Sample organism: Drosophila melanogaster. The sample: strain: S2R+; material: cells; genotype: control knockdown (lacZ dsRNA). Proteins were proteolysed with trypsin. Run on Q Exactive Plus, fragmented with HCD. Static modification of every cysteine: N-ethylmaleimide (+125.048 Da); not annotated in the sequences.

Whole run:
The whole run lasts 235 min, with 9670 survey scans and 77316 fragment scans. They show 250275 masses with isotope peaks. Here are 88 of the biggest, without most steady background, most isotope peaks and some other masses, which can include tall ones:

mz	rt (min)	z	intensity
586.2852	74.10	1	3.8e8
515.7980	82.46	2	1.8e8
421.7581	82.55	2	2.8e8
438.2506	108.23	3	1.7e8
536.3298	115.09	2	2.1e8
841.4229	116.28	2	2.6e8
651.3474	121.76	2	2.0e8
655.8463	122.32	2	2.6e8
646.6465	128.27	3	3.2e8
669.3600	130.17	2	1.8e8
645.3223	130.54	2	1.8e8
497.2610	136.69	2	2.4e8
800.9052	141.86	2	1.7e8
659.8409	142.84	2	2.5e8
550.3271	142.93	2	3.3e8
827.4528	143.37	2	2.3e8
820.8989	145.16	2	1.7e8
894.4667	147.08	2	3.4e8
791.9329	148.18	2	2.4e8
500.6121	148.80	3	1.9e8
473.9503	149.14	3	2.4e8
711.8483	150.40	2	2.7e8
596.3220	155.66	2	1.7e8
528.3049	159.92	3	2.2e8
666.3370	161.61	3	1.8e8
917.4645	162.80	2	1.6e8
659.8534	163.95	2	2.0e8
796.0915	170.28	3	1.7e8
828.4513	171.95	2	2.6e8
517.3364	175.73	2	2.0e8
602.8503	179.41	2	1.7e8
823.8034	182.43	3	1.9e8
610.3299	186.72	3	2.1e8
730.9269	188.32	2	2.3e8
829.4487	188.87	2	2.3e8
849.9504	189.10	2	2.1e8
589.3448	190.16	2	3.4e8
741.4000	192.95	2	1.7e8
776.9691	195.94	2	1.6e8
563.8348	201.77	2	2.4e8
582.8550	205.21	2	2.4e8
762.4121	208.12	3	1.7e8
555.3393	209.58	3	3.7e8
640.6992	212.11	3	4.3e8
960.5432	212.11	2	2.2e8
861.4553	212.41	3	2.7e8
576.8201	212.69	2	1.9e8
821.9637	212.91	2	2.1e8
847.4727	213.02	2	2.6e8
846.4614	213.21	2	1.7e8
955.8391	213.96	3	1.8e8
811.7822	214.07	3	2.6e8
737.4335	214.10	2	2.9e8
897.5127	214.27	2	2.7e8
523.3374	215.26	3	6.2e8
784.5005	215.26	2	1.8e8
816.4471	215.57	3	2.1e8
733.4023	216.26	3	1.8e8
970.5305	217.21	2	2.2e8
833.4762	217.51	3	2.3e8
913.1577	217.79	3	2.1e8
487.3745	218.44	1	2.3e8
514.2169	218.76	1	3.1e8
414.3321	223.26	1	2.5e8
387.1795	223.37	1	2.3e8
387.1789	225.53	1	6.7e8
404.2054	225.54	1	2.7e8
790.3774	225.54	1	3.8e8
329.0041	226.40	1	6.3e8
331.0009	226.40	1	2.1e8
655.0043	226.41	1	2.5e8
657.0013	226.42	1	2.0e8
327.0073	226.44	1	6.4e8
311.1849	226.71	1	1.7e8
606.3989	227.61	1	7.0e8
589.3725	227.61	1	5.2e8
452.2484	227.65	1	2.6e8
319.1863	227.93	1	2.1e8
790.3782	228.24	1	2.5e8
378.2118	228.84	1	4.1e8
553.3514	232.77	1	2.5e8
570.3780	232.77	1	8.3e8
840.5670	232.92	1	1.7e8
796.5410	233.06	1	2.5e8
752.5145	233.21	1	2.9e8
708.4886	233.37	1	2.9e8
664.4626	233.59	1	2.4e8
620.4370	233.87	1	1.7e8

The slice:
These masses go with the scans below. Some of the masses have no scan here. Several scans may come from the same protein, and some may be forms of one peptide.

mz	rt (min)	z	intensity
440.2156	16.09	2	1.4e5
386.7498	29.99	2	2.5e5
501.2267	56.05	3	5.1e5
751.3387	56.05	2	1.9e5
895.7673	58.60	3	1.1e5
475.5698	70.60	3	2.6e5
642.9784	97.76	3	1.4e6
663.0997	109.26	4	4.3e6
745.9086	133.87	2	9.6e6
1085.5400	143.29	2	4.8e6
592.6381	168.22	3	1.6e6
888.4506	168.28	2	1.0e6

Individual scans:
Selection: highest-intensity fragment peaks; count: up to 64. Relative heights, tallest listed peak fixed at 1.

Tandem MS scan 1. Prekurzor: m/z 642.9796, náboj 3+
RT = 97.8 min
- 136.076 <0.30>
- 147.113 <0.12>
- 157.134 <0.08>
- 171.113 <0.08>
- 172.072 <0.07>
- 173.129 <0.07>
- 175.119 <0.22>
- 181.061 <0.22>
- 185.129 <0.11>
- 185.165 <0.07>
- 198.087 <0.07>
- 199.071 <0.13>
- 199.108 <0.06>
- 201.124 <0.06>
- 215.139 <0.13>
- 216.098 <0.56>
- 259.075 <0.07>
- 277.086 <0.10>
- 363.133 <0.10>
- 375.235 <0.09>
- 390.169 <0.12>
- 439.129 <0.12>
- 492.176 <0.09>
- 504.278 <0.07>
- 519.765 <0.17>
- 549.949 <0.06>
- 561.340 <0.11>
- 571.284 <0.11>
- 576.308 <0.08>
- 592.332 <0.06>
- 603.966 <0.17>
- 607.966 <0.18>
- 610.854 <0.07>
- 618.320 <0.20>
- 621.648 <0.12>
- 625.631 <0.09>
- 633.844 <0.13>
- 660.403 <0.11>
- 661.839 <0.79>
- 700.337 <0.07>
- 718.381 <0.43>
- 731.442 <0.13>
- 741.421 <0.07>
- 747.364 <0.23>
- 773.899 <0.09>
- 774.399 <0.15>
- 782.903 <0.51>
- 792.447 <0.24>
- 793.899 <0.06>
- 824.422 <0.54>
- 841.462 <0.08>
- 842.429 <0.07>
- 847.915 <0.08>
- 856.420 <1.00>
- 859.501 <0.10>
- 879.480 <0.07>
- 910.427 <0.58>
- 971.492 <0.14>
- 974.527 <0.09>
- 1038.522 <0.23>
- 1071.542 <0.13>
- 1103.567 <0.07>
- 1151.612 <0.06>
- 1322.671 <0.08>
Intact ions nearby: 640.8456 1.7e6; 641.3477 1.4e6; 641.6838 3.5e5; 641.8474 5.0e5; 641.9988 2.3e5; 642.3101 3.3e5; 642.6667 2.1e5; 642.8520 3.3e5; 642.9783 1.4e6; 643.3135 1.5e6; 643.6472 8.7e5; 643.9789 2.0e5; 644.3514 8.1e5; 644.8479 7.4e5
Proposed peptide: SQM[Oxidation]EIGNLKYENESLR (prob. 99%)
Peak labels:
856.42	y14++
661.84	y11++
910.43	y7+
216.10	b2+
824.42	y14-CH4SO++
782.90	y13++
718.38	y12++
136.08	imm(Y)
747.36	y6+
1038.52	y8+
175.12	y1+
618.32	y5+
519.77	y8++
774.40	y13-H2O++ iso1
199.07	b2-NH3+
621.65	p-CH4SO+++
390.17	internal M[Oxidation]EI
571.28	y14+++
277.09	internal M[Oxidation]E
363.13	b3+
375.24	y3+
492.18	b4+
773.90	y13-H2O++
1322.67	y11+
171.11	internal IG
576.31	y9++
173.13	internal SL-CO
259.08	internal M[Oxidation]E-H2O
504.28	y4+
198.09	b2-H2O+
172.07	internal GN
201.12	internal SL
1151.61	y9+

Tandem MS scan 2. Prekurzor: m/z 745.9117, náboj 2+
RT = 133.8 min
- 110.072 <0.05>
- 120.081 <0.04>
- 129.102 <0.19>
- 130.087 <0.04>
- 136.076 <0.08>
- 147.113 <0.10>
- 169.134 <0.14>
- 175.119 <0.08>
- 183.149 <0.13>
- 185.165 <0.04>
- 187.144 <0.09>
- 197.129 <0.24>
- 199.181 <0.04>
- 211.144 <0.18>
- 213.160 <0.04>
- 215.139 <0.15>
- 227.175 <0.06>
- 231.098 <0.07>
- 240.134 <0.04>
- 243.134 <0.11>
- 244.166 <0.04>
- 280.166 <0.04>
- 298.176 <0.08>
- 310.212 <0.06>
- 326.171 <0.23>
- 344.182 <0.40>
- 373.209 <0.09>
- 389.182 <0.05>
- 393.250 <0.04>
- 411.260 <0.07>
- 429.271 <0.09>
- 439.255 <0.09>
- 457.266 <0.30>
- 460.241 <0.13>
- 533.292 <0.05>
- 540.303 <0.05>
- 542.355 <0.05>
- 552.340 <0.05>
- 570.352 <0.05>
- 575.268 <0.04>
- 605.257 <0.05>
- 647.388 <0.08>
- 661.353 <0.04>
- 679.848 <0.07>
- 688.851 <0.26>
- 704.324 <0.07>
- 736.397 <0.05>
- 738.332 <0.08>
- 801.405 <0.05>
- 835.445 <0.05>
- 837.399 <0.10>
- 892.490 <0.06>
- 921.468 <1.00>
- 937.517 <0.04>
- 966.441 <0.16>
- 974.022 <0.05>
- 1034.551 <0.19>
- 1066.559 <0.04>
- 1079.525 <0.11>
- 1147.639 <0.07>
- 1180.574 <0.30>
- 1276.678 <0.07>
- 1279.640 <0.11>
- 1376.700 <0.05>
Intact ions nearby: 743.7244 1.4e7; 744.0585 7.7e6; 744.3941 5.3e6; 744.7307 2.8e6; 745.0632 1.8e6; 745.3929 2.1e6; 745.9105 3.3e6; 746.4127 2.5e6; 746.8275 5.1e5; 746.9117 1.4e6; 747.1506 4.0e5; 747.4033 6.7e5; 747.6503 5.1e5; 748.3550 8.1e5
Proposed peptide: ITELLPYQSEVAK (prob. 99%)
Peak labels:
921.47	y8+
344.18	b3+
457.27	b4+
197.13	b2-H2O+
326.17	b3-H2O+
1034.55	y9+
129.10	y1-H2O+
211.14	internal LP
215.14	b2+
183.15	internal LP-CO
243.13	internal EL
147.11	y1+
429.27	a4+
187.14	a2+
439.26	b4-H2O+
136.08	imm(Y)
1147.64	y10+
704.32	internal PYQSEV
1276.68	y11+
231.10	internal TE
227.18	internal LL
389.18	internal PYQ
605.26	internal PYQSE
570.35	b5+
542.36	a5+
533.29	y5+
552.34	b5-H2O+
199.18	internal LL-CO
661.35	y6+
130.09	y1-NH3+

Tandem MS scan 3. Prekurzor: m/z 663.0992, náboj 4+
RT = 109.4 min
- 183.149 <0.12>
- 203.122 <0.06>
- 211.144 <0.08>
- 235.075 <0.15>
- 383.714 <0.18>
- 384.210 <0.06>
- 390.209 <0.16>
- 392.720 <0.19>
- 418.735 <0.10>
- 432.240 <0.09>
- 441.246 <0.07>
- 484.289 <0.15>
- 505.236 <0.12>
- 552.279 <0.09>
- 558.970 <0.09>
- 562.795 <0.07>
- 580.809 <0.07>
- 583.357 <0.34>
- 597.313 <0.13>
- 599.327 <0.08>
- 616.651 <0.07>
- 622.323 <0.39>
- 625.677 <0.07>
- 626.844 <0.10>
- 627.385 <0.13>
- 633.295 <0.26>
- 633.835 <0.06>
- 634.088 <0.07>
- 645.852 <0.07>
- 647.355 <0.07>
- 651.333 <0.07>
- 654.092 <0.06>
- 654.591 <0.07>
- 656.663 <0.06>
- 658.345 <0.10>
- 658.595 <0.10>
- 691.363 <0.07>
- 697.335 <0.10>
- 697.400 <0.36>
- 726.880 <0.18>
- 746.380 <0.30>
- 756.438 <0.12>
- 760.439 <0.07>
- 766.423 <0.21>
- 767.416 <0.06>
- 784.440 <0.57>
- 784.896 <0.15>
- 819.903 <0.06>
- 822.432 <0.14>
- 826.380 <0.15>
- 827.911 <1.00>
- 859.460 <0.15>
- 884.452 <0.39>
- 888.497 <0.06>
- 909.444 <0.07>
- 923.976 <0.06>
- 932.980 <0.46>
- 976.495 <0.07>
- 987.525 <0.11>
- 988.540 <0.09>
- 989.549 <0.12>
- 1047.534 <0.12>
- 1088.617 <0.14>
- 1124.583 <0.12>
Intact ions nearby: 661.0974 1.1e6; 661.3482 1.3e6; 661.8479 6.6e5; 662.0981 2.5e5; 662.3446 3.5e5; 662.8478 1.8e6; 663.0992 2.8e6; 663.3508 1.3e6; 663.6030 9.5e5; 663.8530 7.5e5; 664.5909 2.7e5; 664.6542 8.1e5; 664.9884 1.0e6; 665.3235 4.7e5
Proposed peptide: LRDVVNSPLSDAEKHQIIQDSQR selected as M+1 (prob. 99%)
Peak labels:
827.91	y14++
932.98	y16++
622.32	y16+++
884.45	y15++
697.40	b6+
583.36	b5+
746.38	y6+
633.30	y5+
766.42	b7-H2O+
392.72	b7++
726.88	y12++
383.71	b7-H2O++
390.21	y3+
859.46	y7+
484.29	b4+
822.43	b15-H2O++
597.31	b16+++
183.15	internal PL-CO
1124.58	y9+
505.24	y4+
987.53	y8+
626.84	y10++
658.60	p-NH3++++
658.35	p-H2O++++
552.28	y14+++
432.24	b8-H2O++
211.14	internal PL
441.25	b8++
562.80	y9++
691.36	y11++
976.50	y17++
651.33	y17+++
384.21	b7-NH3++
923.98	y16-H2O++

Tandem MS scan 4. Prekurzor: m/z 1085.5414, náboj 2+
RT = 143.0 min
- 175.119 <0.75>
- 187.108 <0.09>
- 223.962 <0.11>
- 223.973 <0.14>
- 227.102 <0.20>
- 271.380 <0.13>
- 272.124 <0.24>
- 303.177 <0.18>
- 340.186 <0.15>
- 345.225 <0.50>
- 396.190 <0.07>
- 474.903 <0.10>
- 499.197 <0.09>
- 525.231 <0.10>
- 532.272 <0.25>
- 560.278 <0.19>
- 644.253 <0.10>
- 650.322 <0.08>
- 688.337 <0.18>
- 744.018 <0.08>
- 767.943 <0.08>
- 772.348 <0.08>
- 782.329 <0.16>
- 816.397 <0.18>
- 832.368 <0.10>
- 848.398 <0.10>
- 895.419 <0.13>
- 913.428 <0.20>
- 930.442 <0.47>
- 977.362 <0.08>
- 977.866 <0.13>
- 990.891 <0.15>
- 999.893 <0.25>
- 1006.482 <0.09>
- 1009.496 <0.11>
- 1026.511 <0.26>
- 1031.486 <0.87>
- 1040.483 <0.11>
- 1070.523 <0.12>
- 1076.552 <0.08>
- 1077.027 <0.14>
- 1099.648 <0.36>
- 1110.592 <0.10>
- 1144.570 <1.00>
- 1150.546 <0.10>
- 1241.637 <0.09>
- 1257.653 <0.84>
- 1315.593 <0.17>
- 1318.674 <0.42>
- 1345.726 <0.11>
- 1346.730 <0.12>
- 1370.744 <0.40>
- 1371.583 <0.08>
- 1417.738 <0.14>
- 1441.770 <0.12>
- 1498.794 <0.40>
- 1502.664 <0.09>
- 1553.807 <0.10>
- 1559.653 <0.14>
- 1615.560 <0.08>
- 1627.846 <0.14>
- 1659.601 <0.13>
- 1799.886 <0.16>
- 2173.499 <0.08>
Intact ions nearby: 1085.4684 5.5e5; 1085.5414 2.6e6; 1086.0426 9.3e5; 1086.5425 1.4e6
Proposed peptide: GVDVGDEGALLLTNQQQEQR (prob. 99%)
Peak labels:
1144.57	y9+
1031.49	y8+
1257.65	y10+
175.12	y1+
930.44	y7+
1370.74	y11+
1498.79	y13+
1026.51	b11+
272.12	b3+
913.43	b10+
560.28	y4+
816.40	y6+
303.18	y2+
688.34	y5+
1799.89	y16+
782.33	b9-H2O+
1627.85	y14+
1077.03	p-NH3++
895.42	b10-H2O+
1441.77	y12+
525.23	b6-H2O+

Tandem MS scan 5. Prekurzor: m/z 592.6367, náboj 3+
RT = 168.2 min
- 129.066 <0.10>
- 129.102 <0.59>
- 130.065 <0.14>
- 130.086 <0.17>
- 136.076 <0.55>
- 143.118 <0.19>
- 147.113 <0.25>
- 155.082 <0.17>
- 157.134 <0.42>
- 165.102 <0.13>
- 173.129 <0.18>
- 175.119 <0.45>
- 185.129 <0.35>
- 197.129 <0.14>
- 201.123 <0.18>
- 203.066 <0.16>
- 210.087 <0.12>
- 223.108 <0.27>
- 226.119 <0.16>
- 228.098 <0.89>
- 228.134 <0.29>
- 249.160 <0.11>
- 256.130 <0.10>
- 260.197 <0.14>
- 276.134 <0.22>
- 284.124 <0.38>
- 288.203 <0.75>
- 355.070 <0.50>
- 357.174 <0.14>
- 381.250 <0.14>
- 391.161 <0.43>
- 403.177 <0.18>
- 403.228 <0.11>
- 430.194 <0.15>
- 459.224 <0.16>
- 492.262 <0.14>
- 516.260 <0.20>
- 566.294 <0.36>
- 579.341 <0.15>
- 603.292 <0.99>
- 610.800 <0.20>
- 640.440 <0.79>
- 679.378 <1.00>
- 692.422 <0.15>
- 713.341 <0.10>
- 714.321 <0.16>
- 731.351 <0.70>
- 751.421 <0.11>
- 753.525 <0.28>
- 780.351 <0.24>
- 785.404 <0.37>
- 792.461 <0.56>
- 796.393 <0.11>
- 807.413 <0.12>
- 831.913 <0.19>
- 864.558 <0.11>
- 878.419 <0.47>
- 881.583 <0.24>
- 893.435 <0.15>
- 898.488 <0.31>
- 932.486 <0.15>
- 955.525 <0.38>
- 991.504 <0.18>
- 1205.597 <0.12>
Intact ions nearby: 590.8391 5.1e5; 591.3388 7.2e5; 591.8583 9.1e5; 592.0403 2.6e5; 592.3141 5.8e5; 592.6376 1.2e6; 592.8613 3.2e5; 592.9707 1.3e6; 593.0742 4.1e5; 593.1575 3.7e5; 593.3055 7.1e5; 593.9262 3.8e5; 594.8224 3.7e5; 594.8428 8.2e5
Proposed peptide: LAEEKDVLFQSLCR (prob. 99%)
Peak labels:
603.29	y4+
731.35	y5+
878.42	y6+
175.12	y1+
157.13	a2+
785.40	b7+
185.13	b2+
898.49	b8+
516.26	y3+
831.91	y13++
403.18	y2+
991.50	y7+
714.32	y5-NH3+
357.17	y5-H2O++
1205.60	y9+
796.39	y12++
713.34	y5-H2O+
Apparently also in the isolation window: DSVQIPIAVLK/2 at m/z 591.86, with y1+ 147.11, b2+ 203.07, y2+ 260.20, b4+ 430.19, y6+ 640.44, y7+ 753.53, y8+ 881.58

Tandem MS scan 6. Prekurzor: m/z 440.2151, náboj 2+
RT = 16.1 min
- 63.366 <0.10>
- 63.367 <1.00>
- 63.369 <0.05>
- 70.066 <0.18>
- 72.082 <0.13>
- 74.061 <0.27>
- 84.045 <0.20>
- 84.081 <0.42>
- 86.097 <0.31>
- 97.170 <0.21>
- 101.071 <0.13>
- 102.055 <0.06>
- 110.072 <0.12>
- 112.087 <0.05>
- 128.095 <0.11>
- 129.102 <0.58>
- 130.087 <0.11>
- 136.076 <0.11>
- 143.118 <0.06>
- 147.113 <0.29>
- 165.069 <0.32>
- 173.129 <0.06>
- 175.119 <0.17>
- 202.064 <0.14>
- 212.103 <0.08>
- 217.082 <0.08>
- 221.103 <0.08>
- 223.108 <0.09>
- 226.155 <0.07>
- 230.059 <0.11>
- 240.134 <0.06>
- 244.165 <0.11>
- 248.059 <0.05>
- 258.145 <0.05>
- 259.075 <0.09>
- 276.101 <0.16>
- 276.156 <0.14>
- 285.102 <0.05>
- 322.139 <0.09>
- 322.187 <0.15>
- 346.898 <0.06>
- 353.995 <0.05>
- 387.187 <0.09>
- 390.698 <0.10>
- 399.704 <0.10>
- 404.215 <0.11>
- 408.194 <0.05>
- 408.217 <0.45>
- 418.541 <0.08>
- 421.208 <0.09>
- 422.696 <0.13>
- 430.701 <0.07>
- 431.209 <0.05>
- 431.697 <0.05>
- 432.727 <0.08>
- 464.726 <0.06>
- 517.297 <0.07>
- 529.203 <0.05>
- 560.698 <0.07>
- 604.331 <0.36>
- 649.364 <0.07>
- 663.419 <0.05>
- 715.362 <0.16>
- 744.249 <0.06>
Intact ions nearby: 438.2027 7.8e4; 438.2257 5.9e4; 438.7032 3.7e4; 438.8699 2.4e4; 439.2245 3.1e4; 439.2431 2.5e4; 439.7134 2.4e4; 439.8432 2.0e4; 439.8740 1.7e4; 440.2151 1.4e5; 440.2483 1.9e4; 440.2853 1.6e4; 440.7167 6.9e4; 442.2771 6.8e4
Proposed peptide: M[Oxidation]QSLQEK (prob. 99%)
Peak labels:
129.10	y1-H2O+
408.22	p-CH4SO++
84.08	imm(K-NH3)
604.33	y5+
86.10	imm(L/I)
147.11	y1+
84.05	imm(E-H2O)
715.36	y6-NH3+
276.10	b2+
276.16	y2+
101.07	imm(Q)
130.09	y1-NH3+
404.22	y3+
259.08	b2-NH3+
387.19	y3-NH3+
212.10	b2-CH4SO+
517.30	y4+
102.06	imm(E)
258.15	y2-H2O+
431.21	p-H2O++

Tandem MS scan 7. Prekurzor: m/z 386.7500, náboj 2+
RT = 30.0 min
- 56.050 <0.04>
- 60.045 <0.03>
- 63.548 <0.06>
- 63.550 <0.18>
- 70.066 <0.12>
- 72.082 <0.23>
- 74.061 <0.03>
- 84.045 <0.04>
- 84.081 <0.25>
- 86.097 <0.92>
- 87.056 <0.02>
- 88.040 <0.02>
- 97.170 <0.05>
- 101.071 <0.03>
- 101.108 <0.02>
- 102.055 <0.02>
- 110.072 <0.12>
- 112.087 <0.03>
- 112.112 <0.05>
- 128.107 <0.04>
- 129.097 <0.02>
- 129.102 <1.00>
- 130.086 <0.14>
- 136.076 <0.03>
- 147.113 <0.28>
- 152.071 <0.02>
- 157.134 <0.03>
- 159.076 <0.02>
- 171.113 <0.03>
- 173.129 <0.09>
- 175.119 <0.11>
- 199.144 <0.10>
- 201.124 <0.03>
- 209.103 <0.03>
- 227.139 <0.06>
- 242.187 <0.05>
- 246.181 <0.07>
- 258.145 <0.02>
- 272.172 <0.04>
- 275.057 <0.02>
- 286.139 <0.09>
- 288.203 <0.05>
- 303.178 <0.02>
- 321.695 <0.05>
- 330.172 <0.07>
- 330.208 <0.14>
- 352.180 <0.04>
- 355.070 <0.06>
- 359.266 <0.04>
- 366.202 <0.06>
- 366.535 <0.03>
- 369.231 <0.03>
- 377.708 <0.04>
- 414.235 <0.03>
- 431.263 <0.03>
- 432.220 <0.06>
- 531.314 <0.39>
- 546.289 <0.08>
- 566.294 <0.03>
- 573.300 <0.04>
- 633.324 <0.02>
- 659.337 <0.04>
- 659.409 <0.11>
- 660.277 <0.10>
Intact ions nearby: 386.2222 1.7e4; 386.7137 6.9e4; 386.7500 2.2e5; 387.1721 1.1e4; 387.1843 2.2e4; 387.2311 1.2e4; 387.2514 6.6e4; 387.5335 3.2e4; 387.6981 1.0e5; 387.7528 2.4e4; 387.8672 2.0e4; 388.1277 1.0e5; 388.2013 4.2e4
Proposed peptide: LKGDLVK (prob. 95%)
Peak labels:
129.10	y1-H2O+
86.10	imm(L/I)
531.31	y5+
147.11	y1+
84.08	imm(K-NH3)
72.08	imm(V)
130.09	y1-NH3+
330.21	y6++
659.41	y6+
286.14	internal GDL
246.18	y2+
242.19	b2+
321.70	y6-NH3++
359.27	y3+
414.24	b4+
88.04	imm(D)
101.11	imm(K)

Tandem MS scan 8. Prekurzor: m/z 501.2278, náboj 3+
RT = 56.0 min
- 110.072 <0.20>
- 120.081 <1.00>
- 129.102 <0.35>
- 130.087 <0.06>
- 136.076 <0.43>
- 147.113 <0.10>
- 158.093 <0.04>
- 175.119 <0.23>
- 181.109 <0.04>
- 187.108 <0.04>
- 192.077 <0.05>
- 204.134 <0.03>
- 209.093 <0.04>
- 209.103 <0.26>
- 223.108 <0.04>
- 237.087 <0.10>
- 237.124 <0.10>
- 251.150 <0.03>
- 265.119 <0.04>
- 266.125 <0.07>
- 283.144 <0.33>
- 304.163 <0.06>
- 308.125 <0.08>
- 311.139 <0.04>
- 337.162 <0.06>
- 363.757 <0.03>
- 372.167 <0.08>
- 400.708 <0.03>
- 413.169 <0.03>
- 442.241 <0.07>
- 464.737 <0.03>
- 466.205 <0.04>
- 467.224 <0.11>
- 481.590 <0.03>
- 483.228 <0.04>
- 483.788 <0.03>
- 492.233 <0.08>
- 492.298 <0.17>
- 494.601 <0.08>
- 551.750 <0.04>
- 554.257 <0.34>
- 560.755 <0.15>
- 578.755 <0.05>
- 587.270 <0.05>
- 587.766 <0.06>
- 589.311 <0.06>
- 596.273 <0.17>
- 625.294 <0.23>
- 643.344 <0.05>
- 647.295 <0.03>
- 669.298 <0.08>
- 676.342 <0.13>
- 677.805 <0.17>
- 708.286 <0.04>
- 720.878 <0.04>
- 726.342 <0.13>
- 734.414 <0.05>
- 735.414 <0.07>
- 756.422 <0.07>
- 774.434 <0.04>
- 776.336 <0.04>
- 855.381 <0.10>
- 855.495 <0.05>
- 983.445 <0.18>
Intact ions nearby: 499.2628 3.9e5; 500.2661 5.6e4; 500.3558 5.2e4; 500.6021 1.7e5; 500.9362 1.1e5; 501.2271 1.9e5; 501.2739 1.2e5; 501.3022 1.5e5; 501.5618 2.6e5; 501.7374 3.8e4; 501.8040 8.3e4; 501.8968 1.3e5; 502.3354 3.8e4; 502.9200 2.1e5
Proposed peptide: FYAHQETASYER (prob. 99%)
Peak labels:
120.08	imm(F)
136.08	imm(Y)
554.26	y4+
283.14	a2+
209.10	internal AH
625.29	y5+
175.12	y1+
110.07	imm(H)
983.45	y8+
596.27	y10++
677.81	y11++
560.76	y9++
726.34	y6+
467.22	y3+
855.38	y7+
669.30	y11-NH3++
372.17	internal YAH
266.13	internal HQ
304.16	y2+
587.77	y10-NH3++
337.16	internal AHQ
587.27	y10-H2O++
776.34	b6+
466.21	b8-NH3++
311.14	b2+
181.11	internal AH-CO
551.75	y9-H2O++
158.09	y1-NH3+
647.30	b5+

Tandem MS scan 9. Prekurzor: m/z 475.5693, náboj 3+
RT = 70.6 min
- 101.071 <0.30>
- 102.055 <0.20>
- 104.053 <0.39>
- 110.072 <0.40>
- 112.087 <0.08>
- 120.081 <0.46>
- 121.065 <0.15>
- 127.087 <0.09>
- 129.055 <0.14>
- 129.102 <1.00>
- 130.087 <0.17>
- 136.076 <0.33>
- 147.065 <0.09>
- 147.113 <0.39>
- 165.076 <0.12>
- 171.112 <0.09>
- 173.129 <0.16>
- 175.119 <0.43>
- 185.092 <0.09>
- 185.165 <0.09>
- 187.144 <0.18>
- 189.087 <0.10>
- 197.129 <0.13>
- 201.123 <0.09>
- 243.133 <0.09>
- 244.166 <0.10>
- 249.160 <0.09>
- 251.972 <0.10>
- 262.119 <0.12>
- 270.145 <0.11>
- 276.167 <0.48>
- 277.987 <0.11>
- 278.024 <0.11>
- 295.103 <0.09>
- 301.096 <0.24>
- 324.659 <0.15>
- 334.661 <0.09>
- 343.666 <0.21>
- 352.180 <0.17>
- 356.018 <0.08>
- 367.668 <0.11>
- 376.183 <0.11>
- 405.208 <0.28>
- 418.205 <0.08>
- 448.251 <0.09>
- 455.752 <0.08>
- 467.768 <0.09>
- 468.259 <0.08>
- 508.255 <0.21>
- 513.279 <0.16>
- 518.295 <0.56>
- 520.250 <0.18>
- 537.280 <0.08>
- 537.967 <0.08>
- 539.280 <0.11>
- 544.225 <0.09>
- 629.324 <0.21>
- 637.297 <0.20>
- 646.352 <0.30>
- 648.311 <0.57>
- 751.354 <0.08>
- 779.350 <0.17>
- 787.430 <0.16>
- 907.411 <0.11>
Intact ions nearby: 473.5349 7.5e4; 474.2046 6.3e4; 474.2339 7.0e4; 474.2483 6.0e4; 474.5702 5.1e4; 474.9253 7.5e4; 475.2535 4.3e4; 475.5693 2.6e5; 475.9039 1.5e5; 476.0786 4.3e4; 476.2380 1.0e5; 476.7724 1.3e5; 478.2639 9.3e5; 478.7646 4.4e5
Proposed peptide: FRSEQMQLETR (prob. 99%)
Peak labels:
648.31	b5+
518.30	y4+
276.17	y2+
120.08	imm(F)
175.12	y1+
104.05	imm(M)
101.07	imm(Q)
646.35	y5+
405.21	y3+
629.32	y5-NH3+
102.06	imm(E)
520.25	b4+
779.35	b6+
324.66	b5++
907.41	b7+
112.09	imm(R-NH3)
751.35	a6+

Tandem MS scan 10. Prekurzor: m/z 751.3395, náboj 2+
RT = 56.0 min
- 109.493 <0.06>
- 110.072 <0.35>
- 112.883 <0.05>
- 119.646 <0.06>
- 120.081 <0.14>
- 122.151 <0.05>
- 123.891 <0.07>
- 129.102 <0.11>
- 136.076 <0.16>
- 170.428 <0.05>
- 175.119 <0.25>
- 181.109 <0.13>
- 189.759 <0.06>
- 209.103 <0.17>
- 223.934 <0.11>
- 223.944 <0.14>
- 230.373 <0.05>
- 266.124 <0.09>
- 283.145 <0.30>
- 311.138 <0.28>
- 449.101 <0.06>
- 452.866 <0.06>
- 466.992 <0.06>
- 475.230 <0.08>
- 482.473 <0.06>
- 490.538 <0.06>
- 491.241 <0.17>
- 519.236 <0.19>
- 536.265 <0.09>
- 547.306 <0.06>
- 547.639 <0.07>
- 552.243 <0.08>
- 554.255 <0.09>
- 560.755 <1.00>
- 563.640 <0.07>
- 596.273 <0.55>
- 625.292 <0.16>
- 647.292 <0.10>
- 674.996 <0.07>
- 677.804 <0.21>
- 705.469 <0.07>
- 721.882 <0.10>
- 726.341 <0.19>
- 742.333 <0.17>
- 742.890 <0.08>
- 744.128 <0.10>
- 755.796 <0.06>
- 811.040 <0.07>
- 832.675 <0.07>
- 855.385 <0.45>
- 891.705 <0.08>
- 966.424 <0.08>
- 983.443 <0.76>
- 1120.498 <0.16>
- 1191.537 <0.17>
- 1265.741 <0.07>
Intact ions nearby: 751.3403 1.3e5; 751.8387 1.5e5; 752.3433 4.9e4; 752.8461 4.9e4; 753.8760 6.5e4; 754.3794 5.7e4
Same neutral mass as scan 8, at another charge and at about the same time. Recurring here: that scan's y4+, y5+, y6+, y7+, y8+, y9++, y10++ and y11++.
Proposed peptide: FYAHQETASYER (prob. 99%)
Peak labels:
560.76	y9++
983.44	y8+
596.27	y10++
855.39	y7+
110.07	imm(H)
283.15	a2+
311.14	b2+
175.12	y1+
677.80	y11++
519.24	b4+
726.34	y6+
209.10	internal AH
1191.54	y10+
491.24	a4+
742.33	p-H2O++
136.08	imm(Y)
1120.50	y9+
625.29	y5+
120.08	imm(F)
181.11	internal AH-CO
647.29	b5+
554.26	y4+
266.12	internal HQ
966.42	y8-NH3+
552.24	y9-NH3++

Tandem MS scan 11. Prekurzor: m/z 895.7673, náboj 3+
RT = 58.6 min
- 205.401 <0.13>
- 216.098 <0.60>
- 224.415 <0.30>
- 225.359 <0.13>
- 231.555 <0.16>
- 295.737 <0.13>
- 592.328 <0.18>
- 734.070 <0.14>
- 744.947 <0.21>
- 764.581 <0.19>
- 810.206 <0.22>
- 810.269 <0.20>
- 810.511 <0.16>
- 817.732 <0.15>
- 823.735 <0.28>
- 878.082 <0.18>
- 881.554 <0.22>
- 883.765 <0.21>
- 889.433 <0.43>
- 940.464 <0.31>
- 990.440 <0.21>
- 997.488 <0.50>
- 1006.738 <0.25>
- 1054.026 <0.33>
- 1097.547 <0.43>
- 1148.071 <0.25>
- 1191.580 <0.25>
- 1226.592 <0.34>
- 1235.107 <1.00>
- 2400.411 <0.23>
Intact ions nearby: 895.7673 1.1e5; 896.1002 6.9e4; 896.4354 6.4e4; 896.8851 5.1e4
Proposed peptide: SQSSTSLNTAHEQQQQHSITAATTK selected as M+1 (prob. 90%)
Peak labels:
1235.11	y23++
216.10	b2+
997.49	y18++
889.43	p-H2O+++
1097.55	y20++
1226.59	y23-NH3++
1054.03	y19++
940.46	y17++
823.74	y23+++
1191.58	y22++
1148.07	y21++
990.44	b18++
592.33	y6+

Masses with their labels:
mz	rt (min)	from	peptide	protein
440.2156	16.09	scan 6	M[Oxidation]QSLQEK	spdi
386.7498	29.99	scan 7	LKGDLVK	spdi
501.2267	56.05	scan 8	FYAHQETASYER	spdi
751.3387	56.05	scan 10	FYAHQETASYER	spdi
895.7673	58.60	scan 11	SQSSTSLNTAHEQQQQHSITAATTK selected as M+1	spdi
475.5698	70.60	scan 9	FRSEQMQLETR	spdi
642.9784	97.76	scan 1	SQM[Oxidation]EIGNLKYENESLR	spdi
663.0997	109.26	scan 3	LRDVVNSPLSDAEKHQIIQDSQR selected as M+1	spdi
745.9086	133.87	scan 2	ITELLPYQSEVAK	spdi
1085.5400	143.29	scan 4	GVDVGDEGALLLTNQQQEQR	spdi
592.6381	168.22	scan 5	LAEEKDVLFQSLCR	spdi
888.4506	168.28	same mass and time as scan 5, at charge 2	LAEEKDVLFQSLCR	spdi

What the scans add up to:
- Scans 1, 2, 3, 4, 5, 6, 7, 8, 9, 10 and 11: 10 peptides of FI18193p1 (spdi, Q0KHX7). These scans cover residues 38-94, 271-324, 327-349 and 433-446 of its 1094 residues.